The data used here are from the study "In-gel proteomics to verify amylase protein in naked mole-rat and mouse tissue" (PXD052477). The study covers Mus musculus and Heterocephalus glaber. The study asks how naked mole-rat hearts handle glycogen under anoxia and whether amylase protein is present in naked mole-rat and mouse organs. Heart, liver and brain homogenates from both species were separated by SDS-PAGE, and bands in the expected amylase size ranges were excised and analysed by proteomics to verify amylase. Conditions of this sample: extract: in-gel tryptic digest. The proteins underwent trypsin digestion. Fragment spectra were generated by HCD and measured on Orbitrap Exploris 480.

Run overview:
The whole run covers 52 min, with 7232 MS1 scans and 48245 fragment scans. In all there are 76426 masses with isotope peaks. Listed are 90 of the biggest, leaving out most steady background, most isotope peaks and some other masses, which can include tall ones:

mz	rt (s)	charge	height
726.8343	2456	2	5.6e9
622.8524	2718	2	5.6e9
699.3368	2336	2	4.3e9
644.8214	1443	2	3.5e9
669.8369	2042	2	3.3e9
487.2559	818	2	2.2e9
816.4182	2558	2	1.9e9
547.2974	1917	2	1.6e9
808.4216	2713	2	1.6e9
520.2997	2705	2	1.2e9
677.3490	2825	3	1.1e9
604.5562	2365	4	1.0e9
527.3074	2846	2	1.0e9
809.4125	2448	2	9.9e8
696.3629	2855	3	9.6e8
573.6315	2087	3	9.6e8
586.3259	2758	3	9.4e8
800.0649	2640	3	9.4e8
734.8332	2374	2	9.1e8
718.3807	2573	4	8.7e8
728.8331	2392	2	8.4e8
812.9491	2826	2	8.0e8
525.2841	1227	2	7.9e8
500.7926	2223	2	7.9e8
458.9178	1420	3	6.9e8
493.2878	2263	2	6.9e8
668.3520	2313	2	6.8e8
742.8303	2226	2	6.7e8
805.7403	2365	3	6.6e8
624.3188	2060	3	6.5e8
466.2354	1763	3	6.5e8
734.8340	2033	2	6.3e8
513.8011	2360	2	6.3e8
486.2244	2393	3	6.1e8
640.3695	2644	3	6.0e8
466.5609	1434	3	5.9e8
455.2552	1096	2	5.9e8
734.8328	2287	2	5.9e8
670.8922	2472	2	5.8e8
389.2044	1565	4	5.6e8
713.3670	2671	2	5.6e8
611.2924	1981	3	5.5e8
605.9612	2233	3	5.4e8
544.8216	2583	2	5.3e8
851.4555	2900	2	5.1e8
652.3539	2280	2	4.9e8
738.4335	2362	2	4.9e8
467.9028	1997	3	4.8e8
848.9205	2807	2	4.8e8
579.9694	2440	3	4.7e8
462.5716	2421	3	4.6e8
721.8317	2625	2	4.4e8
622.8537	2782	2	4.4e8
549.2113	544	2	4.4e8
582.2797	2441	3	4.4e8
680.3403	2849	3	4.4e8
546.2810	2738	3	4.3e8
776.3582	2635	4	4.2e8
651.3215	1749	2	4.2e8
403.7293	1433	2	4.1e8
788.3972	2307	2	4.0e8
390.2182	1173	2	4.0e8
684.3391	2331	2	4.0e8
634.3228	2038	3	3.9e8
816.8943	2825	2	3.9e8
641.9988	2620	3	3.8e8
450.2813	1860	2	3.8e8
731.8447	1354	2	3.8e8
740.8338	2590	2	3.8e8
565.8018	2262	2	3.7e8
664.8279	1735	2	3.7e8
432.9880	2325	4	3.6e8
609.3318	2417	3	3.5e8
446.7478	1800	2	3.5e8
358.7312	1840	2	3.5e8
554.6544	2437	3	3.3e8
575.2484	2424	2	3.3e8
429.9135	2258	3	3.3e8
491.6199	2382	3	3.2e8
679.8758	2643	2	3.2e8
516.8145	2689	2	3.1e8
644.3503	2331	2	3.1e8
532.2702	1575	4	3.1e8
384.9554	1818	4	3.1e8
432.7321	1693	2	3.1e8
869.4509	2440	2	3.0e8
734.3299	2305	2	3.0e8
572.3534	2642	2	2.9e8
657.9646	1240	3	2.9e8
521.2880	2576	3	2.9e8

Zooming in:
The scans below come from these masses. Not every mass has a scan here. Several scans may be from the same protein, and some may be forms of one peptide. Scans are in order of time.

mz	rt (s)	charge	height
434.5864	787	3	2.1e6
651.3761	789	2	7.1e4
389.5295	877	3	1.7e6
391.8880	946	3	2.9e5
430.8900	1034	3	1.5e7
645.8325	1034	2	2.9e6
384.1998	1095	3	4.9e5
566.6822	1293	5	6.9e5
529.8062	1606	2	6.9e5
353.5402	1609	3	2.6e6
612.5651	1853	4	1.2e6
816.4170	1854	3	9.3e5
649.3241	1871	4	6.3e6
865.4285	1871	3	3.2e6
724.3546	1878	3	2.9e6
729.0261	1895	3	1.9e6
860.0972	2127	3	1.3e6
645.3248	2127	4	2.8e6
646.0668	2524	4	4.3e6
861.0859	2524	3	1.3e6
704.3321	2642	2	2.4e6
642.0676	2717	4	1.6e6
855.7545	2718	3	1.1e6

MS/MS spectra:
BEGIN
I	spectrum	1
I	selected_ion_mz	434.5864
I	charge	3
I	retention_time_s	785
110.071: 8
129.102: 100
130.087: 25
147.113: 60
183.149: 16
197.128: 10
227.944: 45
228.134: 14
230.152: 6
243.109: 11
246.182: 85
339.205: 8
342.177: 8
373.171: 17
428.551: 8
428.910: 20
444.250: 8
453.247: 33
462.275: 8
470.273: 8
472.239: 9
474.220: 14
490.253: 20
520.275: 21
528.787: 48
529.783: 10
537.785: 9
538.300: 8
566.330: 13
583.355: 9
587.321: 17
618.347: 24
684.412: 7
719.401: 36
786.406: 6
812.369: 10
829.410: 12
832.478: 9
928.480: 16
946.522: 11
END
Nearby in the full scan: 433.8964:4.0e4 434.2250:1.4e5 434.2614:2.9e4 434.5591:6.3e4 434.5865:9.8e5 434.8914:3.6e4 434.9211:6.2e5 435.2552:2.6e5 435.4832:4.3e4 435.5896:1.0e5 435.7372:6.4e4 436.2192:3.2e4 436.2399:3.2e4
Ranked matches:
1. KVQNITKEDVK	confident, 99%
Fragment matches: 129.102 = y1-H2O | 130.087 = y1-NH3 | 147.113 = y1 | 228.134 = int VQ | 230.152 = int TK | 243.109 = int QN | 246.182 = y2 | 339.205 = b3-NH3 | 342.177 = int VQN | 373.171 = int KED | 428.910 = precursor-NH3³⁺ | 453.247 = b4-NH3 | 462.275 = b8-H2O²⁺ | 470.273 = b4 | 472.239 = y4-H2O | 474.220 = int TKED | 490.253 = y4 | 520.275 = b9-NH3²⁺ | 528.787 = b9²⁺ | 537.785 = y9²⁺ | 566.330 = b5-NH3 | 583.355 = b5 | 587.321 = y10²⁺ | 618.347 = y5 | 684.412 = b6 | 719.401 = y6 | 832.478 = y7 | 946.522 = y8

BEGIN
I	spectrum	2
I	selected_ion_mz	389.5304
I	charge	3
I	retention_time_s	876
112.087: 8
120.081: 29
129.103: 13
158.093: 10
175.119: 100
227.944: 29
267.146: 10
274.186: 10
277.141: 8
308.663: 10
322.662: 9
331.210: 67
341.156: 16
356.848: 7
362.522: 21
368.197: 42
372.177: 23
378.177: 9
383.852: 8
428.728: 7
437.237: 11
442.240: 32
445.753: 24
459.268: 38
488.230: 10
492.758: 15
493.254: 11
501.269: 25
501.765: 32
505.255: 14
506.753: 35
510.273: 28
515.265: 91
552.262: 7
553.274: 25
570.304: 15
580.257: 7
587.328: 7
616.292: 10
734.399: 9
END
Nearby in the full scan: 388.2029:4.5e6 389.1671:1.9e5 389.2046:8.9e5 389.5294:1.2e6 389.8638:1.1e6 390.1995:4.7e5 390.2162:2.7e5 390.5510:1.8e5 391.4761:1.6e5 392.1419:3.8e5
Ranked matches:
1. M[Oxidation]ERFQQGVR	confident, 99%
Fragment matches: 112.087 = immonium R-NH3 | 120.081 = immonium F | 158.093 = y1-NH3 | 175.119 = y1 | 274.186 = y2 | 331.210 = y3 | 368.197 = precursor-CH4SO³⁺ | 383.852 = precursor-NH3³⁺ | 437.237 = y7-NH3²⁺ | 442.240 = y4-NH3 | 445.753 = y7²⁺ | 459.268 = y4 | 501.269 = y8-H2O²⁺ | 501.765 = y8-NH3²⁺ | 510.273 = y8²⁺ | 552.262 = a4 | 570.304 = y5-NH3 | 580.257 = b4 | 587.328 = y5 | 734.399 = y6

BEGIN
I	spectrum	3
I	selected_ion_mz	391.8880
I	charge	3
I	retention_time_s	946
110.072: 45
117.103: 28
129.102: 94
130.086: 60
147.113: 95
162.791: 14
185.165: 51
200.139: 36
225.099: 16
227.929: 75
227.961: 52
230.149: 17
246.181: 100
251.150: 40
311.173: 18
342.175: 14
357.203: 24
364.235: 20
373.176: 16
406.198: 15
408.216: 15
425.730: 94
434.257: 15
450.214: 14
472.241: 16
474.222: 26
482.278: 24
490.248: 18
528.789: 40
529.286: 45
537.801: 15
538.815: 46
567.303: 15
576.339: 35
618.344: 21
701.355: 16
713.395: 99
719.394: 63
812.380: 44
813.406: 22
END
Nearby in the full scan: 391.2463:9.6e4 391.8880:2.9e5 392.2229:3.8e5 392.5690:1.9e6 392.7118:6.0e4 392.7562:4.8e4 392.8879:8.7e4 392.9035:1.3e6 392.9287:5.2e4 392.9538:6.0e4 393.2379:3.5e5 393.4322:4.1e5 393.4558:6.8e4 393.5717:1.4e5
Against scan 1, this peptide measures about 128.10 Da lighter. The peaks in common include that scan's y1, y2, y4, y5 and y6. Shifted by that mass: scan 1's b4 to 342.175 (b3 here).
Ranked matches:
1. VQNITKEDVK	confident, 99%
Fragment matches: 129.102 = y1-H2O | 130.086 = y1-NH3 | 147.113 = y1 | 200.139 = a2 | 246.181 = y2 | 342.175 = b3 | 472.241 = y4-H2O | 474.222 = int TKED | 490.248 = y4 | 528.789 = y9-H2O²⁺ | 529.286 = y9-NH3²⁺ | 537.801 = y9²⁺ | 618.344 = y5 | 719.394 = y6

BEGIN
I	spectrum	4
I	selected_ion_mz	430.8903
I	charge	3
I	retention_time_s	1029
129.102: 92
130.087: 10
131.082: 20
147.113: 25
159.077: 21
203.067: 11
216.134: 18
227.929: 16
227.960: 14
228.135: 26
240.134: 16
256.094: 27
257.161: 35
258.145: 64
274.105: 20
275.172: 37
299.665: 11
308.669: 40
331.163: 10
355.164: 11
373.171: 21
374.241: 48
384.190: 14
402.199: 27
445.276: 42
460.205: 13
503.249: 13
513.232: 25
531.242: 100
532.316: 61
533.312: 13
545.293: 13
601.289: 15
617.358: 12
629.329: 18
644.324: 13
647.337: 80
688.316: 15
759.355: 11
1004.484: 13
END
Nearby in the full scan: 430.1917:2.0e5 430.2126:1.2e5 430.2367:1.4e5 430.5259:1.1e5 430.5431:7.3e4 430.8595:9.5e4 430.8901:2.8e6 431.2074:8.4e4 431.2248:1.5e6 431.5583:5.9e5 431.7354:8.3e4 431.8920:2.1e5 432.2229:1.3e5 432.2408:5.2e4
Ranked matches:
1. ASKDEIDSAVQK	confident, 99%
Fragment matches: 129.102 = y1-H2O | 130.087 = y1-NH3 | 131.082 = a2 | 147.113 = y1 | 159.077 = b2 | 203.067 = int DS | 216.134 = int SK | 228.135 = int VQ | 256.094 = int DSA-H2O | 257.161 = y2-H2O | 258.145 = y2-NH3 | 274.105 = int DSA | 275.172 = y2 | 331.163 = int SKD | 355.164 = int KDE-H2O | 373.171 = int KDE | 374.241 = y3 | 384.190 = b4-H2O | 402.199 = b4 | 445.276 = y4 | 460.205 = int SKDE | 503.249 = a5 | 513.232 = b5-H2O | 531.242 = b5 | 532.316 = y5 | 629.329 = y6-H2O | 644.324 = b6 | 647.337 = y6 | 759.355 = b7 | 1004.484 = y9

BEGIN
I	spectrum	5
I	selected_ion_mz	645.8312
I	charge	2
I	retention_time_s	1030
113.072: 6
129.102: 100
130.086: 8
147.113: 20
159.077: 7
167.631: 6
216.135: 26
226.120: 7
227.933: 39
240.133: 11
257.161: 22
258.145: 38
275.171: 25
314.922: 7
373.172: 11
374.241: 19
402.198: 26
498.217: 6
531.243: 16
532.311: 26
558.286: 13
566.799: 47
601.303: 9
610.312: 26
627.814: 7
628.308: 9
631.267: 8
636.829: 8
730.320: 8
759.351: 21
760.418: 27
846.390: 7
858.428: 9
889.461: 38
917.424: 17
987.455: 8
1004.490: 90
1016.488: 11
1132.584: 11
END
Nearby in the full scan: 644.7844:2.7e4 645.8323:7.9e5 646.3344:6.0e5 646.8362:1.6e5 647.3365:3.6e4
Same neutral mass as scan 4, at another charge and at about the same time. The peaks in common include that scan's b4, b5, b7, y1, y2, y3, y5 and y9.
Ranked matches:
1. ASKDEIDSAVQK	confident, 99%
Fragment matches: 129.102 = y1-H2O | 130.086 = y1-NH3 | 147.113 = y1 | 159.077 = b2 | 216.135 = int SK | 257.161 = y2-H2O | 258.145 = y2-NH3 | 275.171 = y2 | 373.172 = int KDE | 374.241 = y3 | 402.198 = b4 | 531.243 = b5 | 532.311 = y5 | 558.286 = y10-NH3²⁺ | 566.799 = y10²⁺ | 601.303 = y11-H2O²⁺ | 610.312 = y11²⁺ | 636.829 = precursor-H2O²⁺ | 759.351 = b7 | 760.418 = y7 | 846.390 = b8 | 889.461 = y8 | 917.424 = b9 | 987.455 = y9-NH3 | 1004.490 = y9 | 1016.488 = b10 | 1132.584 = y10

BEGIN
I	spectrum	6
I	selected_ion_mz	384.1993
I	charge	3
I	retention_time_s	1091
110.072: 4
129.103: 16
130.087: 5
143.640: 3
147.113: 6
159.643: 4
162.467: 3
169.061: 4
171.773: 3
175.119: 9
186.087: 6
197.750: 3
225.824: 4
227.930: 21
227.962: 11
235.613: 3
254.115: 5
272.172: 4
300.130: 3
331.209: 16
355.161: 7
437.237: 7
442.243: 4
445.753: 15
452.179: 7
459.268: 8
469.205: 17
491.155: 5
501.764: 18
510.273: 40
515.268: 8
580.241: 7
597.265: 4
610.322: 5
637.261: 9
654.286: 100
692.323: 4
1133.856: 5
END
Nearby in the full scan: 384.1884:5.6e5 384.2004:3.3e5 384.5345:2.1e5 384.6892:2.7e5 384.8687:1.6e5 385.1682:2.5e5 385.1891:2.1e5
Relative to scan 2, this peptide measures about 15.99 Da lighter. Shared peaks include scan 2's y1, y3, y4, y7²⁺ and y8²⁺.
Ranked matches:
1. MERFQQGVR	confident, 99%
Fragment matches: 175.119 = y1 | 331.209 = y3 | 437.237 = y7-NH3²⁺ | 442.243 = y4-NH3 | 445.753 = y7²⁺ | 459.268 = y4 | 501.764 = y8-NH3²⁺ | 510.273 = y8²⁺ | 692.323 = b5

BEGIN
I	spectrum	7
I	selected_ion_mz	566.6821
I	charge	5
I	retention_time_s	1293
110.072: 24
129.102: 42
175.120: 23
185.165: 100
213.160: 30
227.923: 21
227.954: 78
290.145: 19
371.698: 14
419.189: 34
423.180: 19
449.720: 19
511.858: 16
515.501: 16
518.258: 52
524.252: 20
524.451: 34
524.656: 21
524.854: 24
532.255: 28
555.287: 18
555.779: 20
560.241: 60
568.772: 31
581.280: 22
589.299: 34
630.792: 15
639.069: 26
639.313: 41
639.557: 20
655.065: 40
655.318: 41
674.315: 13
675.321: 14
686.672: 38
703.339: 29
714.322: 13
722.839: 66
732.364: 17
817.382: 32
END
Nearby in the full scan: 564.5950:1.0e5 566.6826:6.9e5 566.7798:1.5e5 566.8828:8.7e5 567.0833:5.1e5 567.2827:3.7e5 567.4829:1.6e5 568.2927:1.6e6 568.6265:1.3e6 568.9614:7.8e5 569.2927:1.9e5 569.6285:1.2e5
Ranked matches:
1. VLPGMHHPIQM[Oxidation]KPADSEKNNAVEDR	possible, 55%
2. VLPGM[Oxidation]HHPIQMKPADSEKNNAVEDR	possible, 40%
Positional isomers that this scan does not fully resolve.
Fragment matches for the first candidate: 110.072 = immonium H | 175.120 = y1 | 185.165 = a2 | 213.160 = b2 | 290.145 = y2 | 419.189 = y3 | 423.180 = int PGMH | 518.258 = y4 | 524.252 = y23⁵⁺ | 524.451 = y23⁵⁺ 13C | 524.656 = y23⁵⁺ 13C2 | 524.854 = y23⁵⁺ 13C3 | 560.241 = int PGMHH | 581.280 = y10²⁺ | 589.299 = y5 | 674.315 = y12²⁺ | 686.672 = y18³⁺ | 703.339 = y6 | 714.322 = y13-NH3²⁺ | 722.839 = y13²⁺ | 732.364 = y19³⁺ | 817.382 = y7

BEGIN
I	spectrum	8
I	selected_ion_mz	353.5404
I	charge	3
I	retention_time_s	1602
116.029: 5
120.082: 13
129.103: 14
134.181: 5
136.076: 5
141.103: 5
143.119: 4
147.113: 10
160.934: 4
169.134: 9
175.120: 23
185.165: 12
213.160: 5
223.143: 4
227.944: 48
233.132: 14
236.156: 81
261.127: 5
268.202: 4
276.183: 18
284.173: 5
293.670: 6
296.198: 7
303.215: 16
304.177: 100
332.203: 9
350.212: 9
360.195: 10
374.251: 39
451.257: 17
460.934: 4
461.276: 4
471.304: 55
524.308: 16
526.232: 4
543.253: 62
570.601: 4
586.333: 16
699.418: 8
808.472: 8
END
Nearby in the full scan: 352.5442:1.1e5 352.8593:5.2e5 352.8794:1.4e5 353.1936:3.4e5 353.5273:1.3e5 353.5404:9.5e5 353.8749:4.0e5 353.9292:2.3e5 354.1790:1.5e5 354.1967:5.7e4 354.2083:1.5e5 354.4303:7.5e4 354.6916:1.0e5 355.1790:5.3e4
Ranked matches:
1. M[Oxidation]LVIDPAKR	confident, 99%
Fragment matches: 175.120 = y1 | 185.165 = int LV-CO | 213.160 = int LV | 233.132 = a2 | 236.156 = y4²⁺ | 261.127 = b2 | 293.670 = y5²⁺ | 296.198 = b3-CH4SO | 303.215 = y2 | 332.203 = a3 | 350.212 = y6²⁺ | 360.195 = b3 | 374.251 = y3 | 471.304 = y4 | 524.308 = b5-CH4SO | 586.333 = y5 | 699.418 = y6

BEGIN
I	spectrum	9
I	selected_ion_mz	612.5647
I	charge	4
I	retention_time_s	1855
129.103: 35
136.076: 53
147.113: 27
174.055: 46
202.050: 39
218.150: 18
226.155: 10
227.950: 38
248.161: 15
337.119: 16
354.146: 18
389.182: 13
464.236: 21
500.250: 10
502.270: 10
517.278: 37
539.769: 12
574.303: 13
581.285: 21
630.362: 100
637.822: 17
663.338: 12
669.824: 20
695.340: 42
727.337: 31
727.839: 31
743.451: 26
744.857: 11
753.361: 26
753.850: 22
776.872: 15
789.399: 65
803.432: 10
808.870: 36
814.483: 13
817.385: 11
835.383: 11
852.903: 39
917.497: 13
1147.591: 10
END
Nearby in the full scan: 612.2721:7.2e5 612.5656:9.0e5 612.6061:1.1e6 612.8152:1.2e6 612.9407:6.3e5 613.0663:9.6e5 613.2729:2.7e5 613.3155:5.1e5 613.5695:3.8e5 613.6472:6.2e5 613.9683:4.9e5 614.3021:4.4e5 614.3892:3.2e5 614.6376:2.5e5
Ranked matches:
1. KPYQLIAQDNETEKPLDSETK	confident, 99%
Fragment matches: 129.103 = y1-H2O | 136.076 = immonium Y | 147.113 = y1 | 226.155 = b2 | 248.161 = y2 | 389.182 = int PYQ | 464.236 = y4 | 500.250 = b4-NH3 | 502.270 = int PYQL | 517.278 = b4 | 574.303 = y10²⁺ | 630.362 = b5 | 743.451 = b6 | 753.361 = y13²⁺ | 789.399 = y7 | 808.870 = y14-NH3²⁺ | 814.483 = b7 | 817.385 = y14²⁺ | 852.903 = y15²⁺ | 917.497 = y8 | 1147.591 = y10

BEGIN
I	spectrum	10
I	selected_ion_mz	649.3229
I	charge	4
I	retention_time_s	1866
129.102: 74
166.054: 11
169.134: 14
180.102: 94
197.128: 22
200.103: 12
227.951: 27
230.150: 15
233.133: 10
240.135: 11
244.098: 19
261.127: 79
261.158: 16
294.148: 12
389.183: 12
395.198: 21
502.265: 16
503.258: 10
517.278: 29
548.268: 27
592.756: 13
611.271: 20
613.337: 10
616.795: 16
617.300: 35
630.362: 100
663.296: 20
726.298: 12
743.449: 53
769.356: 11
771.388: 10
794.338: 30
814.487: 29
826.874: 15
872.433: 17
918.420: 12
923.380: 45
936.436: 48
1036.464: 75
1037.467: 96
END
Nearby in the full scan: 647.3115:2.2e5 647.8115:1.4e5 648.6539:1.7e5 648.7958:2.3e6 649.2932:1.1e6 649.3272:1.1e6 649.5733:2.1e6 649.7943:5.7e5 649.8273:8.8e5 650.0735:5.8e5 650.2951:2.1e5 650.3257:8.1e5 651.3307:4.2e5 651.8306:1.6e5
Compared with scan 9, this peptide measures about 147.03 Da heavier. The peaks in common include that scan's b4, b5, b6 and b7. Shifted by that mass, divided by the ion's charge: that scan's y1 to 294.148 (y2 here), y2 to 395.198 (y3 here), y4 to 611.271 (y5 here), y7 to 936.436 (y8 here), y13²⁺ to 826.874 (y14²⁺ here).
Ranked matches:
1. KPYQLIAQDNETEKPLDSETKM[Oxidation]	confident, 99%
Fragment matches: 166.054 = y1 | 230.150 = y2-CH4SO | 294.148 = y2 | 389.183 = int PYQ | 395.198 = y3 | 502.265 = int PYQL | 517.278 = b4 | 611.271 = y5 | 613.337 = b5-NH3 | 617.300 = y21⁴⁺ | 630.362 = b5 | 726.298 = y6 | 743.449 = b6 | 769.356 = y13²⁺ | 814.487 = b7 | 826.874 = y14²⁺ | 872.433 = y8-CH4SO | 918.420 = y8-H2O | 936.436 = y8
Likely interfering peptide: LM[Oxidation]IEMDGTENK, charge 2, m/z 648.80; its peaks: 261.127 = b2 | 261.158 = y2 | 503.258 = b4 | 548.268 = y5 | 663.296 = y6 | 794.338 = y7 | 923.380 = y8 | 1036.464 = y9

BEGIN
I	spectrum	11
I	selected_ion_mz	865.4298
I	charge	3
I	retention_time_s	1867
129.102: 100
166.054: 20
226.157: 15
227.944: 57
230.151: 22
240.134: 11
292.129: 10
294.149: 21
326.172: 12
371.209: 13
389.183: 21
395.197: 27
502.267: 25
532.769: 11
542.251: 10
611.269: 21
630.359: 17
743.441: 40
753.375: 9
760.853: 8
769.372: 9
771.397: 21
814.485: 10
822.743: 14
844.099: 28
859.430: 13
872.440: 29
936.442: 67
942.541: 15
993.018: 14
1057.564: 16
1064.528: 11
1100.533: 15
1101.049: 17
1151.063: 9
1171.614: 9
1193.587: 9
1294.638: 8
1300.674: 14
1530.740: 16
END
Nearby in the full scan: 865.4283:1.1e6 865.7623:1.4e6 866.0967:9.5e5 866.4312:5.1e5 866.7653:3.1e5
Same neutral mass as scan 10, at another charge and at about the same time. Shared peaks include scan 10's b5, b6, b7, y1, y2, y3, y5 and y8.
Ranked matches:
1. KPYQLIAQDNETEKPLDSETKM[Oxidation]	confident, 99%
Fragment matches: 166.054 = y1 | 226.157 = b2 | 230.151 = y2-CH4SO | 292.129 = int YQ | 294.149 = y2 | 326.172 = int PLD | 371.209 = b3-H2O | 389.183 = int PYQ | 395.197 = y3 | 502.267 = int PYQL | 532.769 = y9²⁺ | 611.269 = y5 | 630.359 = b5 | 743.441 = b6 | 760.853 = y13-NH3²⁺ | 814.485 = b7 | 844.099 = precursor-CH4SO³⁺ | 859.430 = precursor-H2O³⁺ | 872.440 = y8-CH4SO | 936.442 = y8 | 942.541 = b8 | 1057.564 = b9 | 1064.528 = y9 | 1100.533 = b19²⁺ | 1151.063 = b20²⁺ | 1171.614 = b10 | 1193.587 = y10 | 1294.638 = y11 | 1300.674 = b11 | 1530.740 = b13

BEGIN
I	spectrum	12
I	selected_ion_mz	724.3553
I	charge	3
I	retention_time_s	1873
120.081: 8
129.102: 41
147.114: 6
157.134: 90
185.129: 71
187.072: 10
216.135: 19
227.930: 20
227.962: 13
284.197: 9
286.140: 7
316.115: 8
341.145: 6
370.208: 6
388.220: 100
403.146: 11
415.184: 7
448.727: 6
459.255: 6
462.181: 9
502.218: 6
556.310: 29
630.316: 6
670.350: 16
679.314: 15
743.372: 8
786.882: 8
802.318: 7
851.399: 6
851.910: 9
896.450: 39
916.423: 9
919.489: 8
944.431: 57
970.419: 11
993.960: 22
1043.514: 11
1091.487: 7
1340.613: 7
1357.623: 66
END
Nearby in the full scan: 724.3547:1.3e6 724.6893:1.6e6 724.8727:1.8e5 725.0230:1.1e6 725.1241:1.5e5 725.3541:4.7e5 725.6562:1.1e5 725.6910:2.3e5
Ranked matches:
1. AIVGEESKPGC[Carbamidomethyl]FPENPAPGSK	confident, 99%
Fragment matches: 120.081 = immonium F | 129.102 = y1-H2O | 147.114 = y1 | 157.134 = a2 | 185.129 = b2 | 187.072 = int GE | 216.135 = y2-H2O | 284.197 = b3 | 286.140 = int VGE | 316.115 = int GEE | 341.145 = int PEN | 370.208 = y4-H2O | 388.220 = y4 | 403.146 = int GEES | 415.184 = int VGEE | 448.727 = y9²⁺ | 459.255 = y5 | 462.181 = int PGC[Carbamidomethyl]F | 556.310 = y6 | 670.350 = y7 | 679.314 = y13²⁺ | 743.372 = y14²⁺ | 786.882 = y15²⁺ | 851.399 = y16²⁺ | 896.450 = y9 | 944.431 = y18²⁺ | 993.960 = y19²⁺ | 1043.514 = y10 | 1357.623 = y13

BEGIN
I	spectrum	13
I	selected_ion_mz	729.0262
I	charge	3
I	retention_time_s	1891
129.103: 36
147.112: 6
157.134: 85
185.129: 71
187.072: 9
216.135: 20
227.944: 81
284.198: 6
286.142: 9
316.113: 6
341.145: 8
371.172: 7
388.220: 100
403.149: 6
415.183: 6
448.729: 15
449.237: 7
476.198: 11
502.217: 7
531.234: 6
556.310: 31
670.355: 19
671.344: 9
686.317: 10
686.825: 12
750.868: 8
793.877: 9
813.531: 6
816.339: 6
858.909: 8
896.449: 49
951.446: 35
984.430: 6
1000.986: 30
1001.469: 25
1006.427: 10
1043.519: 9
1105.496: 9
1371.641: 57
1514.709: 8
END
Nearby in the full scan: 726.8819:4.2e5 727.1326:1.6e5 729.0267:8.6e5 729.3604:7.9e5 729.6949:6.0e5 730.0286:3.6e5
Against scan 12, this peptide measures about 14.01 Da heavier. The peaks in common include that scan's b3, y1, y4, y6, y7, y9, y9²⁺ and y10. Shifted by that mass, divided by the ion's charge: scan 12's y13 to 1371.641, y13²⁺ to 686.317, y18²⁺ to 951.446, y19²⁺ to 1000.986.
Ranked matches:
1. AIVGEESKPGC[Propionamide]FPENPAPGSK	likely, 70%
Fragment matches: 129.103 = y1-H2O | 147.112 = y1 | 157.134 = a2 | 185.129 = b2 | 187.072 = int GE | 216.135 = y2-H2O | 284.198 = b3 | 286.142 = int VGE | 316.113 = int GEE | 341.145 = int PEN | 388.220 = y4 | 403.149 = int GEES | 415.183 = int VGEE | 448.729 = y9²⁺ | 476.198 = int PGC[Propionamide]F | 556.310 = y6 | 670.355 = y7 | 686.317 = y13²⁺ | 686.825 = y13²⁺ 13C | 896.449 = y9 | 951.446 = y18²⁺ | 1000.986 = y19²⁺ | 1043.519 = y10 | 1371.641 = y13

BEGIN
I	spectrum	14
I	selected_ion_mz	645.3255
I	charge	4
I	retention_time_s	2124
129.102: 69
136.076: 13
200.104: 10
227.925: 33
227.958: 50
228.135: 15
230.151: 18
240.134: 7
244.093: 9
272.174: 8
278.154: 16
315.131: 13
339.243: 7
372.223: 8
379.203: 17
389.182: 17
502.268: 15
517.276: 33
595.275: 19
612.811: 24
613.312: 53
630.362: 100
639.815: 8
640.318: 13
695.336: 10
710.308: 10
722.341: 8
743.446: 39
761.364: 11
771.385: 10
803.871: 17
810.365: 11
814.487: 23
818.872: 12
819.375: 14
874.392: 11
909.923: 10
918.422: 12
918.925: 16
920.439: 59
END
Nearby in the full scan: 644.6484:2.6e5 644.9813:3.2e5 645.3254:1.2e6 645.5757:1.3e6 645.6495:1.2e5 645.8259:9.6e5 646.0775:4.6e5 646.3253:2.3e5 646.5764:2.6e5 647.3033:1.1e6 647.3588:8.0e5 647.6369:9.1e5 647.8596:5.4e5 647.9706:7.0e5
Relative to scan 10, this peptide measures about 15.99 Da lighter. Shared peaks include that scan's b4, b5, b6 and b7. Shifted by that mass: scan 10's y2 to 278.154, y3 to 379.203, y5 to 595.275, y6 to 710.308, y8 to 920.439.
Ranked matches:
1. KPYQLIAQDNETEKPLDSETKM	confident, 99%
Fragment matches: 136.076 = immonium Y | 200.104 = int AQ | 230.151 = int TK | 244.093 = int QD | 278.154 = y2 | 315.131 = int AQD | 372.223 = b6²⁺ | 379.203 = y3 | 389.182 = int PYQ | 502.268 = int PYQL | 517.276 = b4 | 595.275 = y5 | 630.362 = b5 | 639.815 = y11²⁺ | 695.336 = y12-H2O²⁺ | 710.308 = y6 | 743.446 = b6 | 761.364 = y13²⁺ | 810.365 = y14-NH3²⁺ | 814.487 = b7 | 818.872 = y14²⁺ | 819.375 = y14²⁺ 13C | 874.392 = y15-NH3²⁺ | 918.422 = y16²⁺ | 918.925 = y16²⁺ 13C | 920.439 = y8

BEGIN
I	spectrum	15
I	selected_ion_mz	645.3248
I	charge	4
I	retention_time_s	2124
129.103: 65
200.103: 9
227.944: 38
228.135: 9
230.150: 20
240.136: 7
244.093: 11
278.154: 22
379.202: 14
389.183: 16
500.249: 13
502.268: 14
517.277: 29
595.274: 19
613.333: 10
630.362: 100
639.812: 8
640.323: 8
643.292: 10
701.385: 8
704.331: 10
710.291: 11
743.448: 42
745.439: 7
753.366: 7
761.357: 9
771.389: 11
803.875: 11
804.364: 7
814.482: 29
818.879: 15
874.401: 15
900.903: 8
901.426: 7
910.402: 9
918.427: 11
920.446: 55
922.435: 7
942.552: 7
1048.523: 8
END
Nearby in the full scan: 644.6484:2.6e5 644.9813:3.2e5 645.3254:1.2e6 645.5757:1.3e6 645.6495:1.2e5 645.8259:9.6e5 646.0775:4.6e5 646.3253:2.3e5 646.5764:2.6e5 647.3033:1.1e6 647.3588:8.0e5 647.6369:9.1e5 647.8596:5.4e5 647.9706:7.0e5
The same precursor as scan 14 and at about the same time. The peaks in common include that scan's y2, y3, y5, y8, y11²⁺, y13²⁺, y14²⁺ and y16²⁺.
Ranked matches:
1. KPYQLIAQDNETEKPLDSETKM	confident, 99%
Fragment matches: 200.103 = int AQ | 230.150 = int TK | 244.093 = int QD | 278.154 = y2 | 379.202 = y3 | 389.183 = int PYQ | 500.249 = b4-NH3 | 502.268 = int PYQL | 517.277 = b4 | 595.274 = y5 | 613.333 = b5-NH3 | 630.362 = b5 | 639.812 = y11²⁺ | 643.292 = int PLDSET | 704.331 = y12²⁺ | 710.291 = y6 | 743.448 = b6 | 761.357 = y13²⁺ | 814.482 = b7 | 818.879 = y14²⁺ | 874.401 = y15-NH3²⁺ | 918.427 = y16²⁺ | 920.446 = y8 | 942.552 = b8 | 1048.523 = y9

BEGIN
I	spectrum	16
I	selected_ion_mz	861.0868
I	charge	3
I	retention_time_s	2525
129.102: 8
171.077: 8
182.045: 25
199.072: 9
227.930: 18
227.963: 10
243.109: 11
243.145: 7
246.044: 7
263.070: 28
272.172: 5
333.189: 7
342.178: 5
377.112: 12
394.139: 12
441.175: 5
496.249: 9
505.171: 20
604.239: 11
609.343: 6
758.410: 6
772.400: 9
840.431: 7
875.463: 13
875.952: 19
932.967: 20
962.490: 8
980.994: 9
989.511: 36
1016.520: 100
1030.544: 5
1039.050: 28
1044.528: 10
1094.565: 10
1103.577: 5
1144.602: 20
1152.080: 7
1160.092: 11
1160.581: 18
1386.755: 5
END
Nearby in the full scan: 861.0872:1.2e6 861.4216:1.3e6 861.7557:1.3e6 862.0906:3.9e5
Ranked matches:
1. DM[Oxidation]NQVLDAYENKKPFYLYTGR	confident, 99%
Fragment matches: 199.072 = b2-CH4SO | 243.109 = int NQ | 243.145 = int NK | 263.070 = b2 | 333.189 = y3 | 342.178 = int NQV | 377.112 = b3 | 441.175 = b4-CH4SO | 496.249 = y4 | 505.171 = b4 | 604.239 = b5 | 609.343 = y5 | 758.410 = y12²⁺ | 772.400 = y6 | 875.463 = y14²⁺ | 932.967 = y15²⁺ | 980.994 = y16-NH3²⁺ | 989.511 = y16²⁺ | 1016.520 = y8 | 1030.544 = y17-NH3²⁺ | 1039.050 = y17²⁺ | 1094.565 = y18-NH3²⁺ | 1144.602 = y9 | 1160.092 = y19²⁺ | 1386.755 = y11

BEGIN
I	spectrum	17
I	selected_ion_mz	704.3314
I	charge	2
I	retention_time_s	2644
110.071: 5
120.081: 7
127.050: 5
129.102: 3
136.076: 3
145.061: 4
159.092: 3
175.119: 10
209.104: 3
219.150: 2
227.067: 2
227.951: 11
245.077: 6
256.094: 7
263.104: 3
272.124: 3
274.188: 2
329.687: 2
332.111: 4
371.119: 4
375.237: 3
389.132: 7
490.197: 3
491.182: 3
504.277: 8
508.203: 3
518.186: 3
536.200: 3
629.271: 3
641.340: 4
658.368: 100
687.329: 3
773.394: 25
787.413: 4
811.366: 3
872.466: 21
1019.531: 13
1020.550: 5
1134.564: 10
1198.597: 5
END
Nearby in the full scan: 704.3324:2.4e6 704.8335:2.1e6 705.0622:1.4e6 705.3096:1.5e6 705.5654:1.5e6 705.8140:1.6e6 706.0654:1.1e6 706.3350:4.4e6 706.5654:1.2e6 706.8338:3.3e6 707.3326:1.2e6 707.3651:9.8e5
Ranked matches:
1. GSEDFVDPWTVR	confident, 99%
Fragment matches: 120.081 = immonium F | 127.050 = b2-H2O | 145.061 = b2 | 159.092 = immonium W | 175.119 = y1 | 227.067 = int ED-H2O | 245.077 = int ED | 256.094 = b3-H2O | 263.104 = int DF | 274.188 = y2 | 332.111 = int SED | 371.119 = b4-H2O | 375.237 = y3 | 389.132 = b4 | 508.203 = a5 | 518.186 = b5-H2O | 536.200 = b5 | 641.340 = y5-NH3 | 658.368 = y5 | 773.394 = y6 | 872.466 = y7 | 1019.531 = y8 | 1134.564 = y9

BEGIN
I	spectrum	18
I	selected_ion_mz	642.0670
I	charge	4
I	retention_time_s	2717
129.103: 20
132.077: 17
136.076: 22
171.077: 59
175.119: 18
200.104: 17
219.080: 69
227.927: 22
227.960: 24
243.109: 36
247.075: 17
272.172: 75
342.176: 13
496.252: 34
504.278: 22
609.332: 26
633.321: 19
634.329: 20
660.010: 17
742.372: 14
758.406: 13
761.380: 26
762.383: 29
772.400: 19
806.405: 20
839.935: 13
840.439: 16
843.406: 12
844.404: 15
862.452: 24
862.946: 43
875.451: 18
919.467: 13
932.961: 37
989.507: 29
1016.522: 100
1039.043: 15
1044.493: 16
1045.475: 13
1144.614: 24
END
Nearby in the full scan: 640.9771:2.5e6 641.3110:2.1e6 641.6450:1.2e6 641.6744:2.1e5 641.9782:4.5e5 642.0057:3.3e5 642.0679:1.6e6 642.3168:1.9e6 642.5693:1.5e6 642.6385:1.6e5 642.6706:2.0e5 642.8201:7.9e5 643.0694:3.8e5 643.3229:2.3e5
Against scan 16, this peptide measures about 16.00 Da lighter. Recurring here: that scan's y6, y8, y9, y12²⁺, y14²⁺, y15²⁺, y16²⁺ and y17²⁺. Moved by the same mass: that scan's b2 to 247.075.
Ranked matches:
1. DMNQVLDAYENKKPFYLYTGR	confident, 99%
Fragment matches: 136.076 = immonium Y | 175.119 = y1 | 219.080 = a2 | 243.109 = int NQ | 247.075 = b2 | 342.176 = int NQV | 496.252 = y4 | 609.332 = y5 | 660.010 = y16³⁺ | 758.406 = y12²⁺ | 772.400 = y6 | 839.935 = y13²⁺ | 840.439 = y13²⁺ 13C | 875.451 = y14²⁺ | 919.467 = y7 | 932.961 = y15²⁺ | 989.507 = y16²⁺ | 1016.522 = y8 | 1039.043 = y17²⁺ | 1144.614 = y9

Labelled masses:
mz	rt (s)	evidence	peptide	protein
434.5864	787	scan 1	KVQNITKEDVK	SLC1A3
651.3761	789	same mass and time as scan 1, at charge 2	KVQNITKEDVK	SLC1A3
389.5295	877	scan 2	M[Oxidation]ERFQQGVR	SLC1A3
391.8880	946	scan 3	VQNITKEDVK	SLC1A3
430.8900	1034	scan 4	ASKDEIDSAVQK	Tryptophan--tRNA ligase, cytoplasmic (G5B4B4)
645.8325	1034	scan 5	ASKDEIDSAVQK	Tryptophan--tRNA ligase, cytoplasmic (G5B4B4)
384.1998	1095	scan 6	MERFQQGVR	SLC1A3
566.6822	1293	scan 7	VLPGMHHPIQM[Oxidation]KPADSEKNNAVEDR (site uncertain)	Celf1
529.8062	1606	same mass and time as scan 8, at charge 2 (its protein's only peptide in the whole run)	M[Oxidation]LVIDPAKR	Mapk10 (rests on one peptide)
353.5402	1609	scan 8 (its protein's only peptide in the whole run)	M[Oxidation]LVIDPAKR	Mapk10 (rests on one peptide)
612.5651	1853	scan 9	KPYQLIAQDNETEKPLDSETK	SLC1A3
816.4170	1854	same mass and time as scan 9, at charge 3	KPYQLIAQDNETEKPLDSETK	SLC1A3
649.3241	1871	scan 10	KPYQLIAQDNETEKPLDSETKM[Oxidation]	SLC1A3
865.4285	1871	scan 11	KPYQLIAQDNETEKPLDSETKM[Oxidation]	SLC1A3
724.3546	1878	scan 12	AIVGEESKPGC[Carbamidomethyl]FPENPAPGSK	Tryptophan--tRNA ligase, cytoplasmic (G5B4B4)
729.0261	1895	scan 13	AIVGEESKPGC[Propionamide]FPENPAPGSK (uncertain)	Tryptophan--tRNA ligase, cytoplasmic (G5B4B4), if the peptide is right
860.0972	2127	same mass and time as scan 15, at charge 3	KPYQLIAQDNETEKPLDSETKM	SLC1A3
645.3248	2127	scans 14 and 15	KPYQLIAQDNETEKPLDSETKM	SLC1A3
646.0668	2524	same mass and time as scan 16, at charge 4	DM[Oxidation]NQVLDAYENKKPFYLYTGR	Tryptophan--tRNA ligase, cytoplasmic (G5B4B4)
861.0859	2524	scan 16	DM[Oxidation]NQVLDAYENKKPFYLYTGR	Tryptophan--tRNA ligase, cytoplasmic (G5B4B4)
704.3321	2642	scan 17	GSEDFVDPWTVR	Tryptophan--tRNA ligase, cytoplasmic (G5B4B4)
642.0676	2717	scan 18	DMNQVLDAYENKKPFYLYTGR	Tryptophan--tRNA ligase, cytoplasmic (G5B4B4)
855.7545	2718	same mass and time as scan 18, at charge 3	DMNQVLDAYENKKPFYLYTGR	Tryptophan--tRNA ligase, cytoplasmic (G5B4B4)

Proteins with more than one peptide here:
- Scans 1, 2, 3, 6, 9, 10, 11, 14 and 15: 5 peptides of Amino acid transporter (SLC1A3, A0A0P6J8Q5, Heterocephalus glaber). These scans cover residues 15-23, 32-42 and 521-542 of its 542 residues.
- Scans 4, 5, 12, 16, 17 and 18: 4 peptides of Tryptophan--tRNA ligase, cytoplasmic (GW7_16207, G5B4B4, Heterocephalus glaber). These scans cover residues 72-83, 93-113, 121-132 and 183-203 of its 512 residues. Scan 13 may belong here too.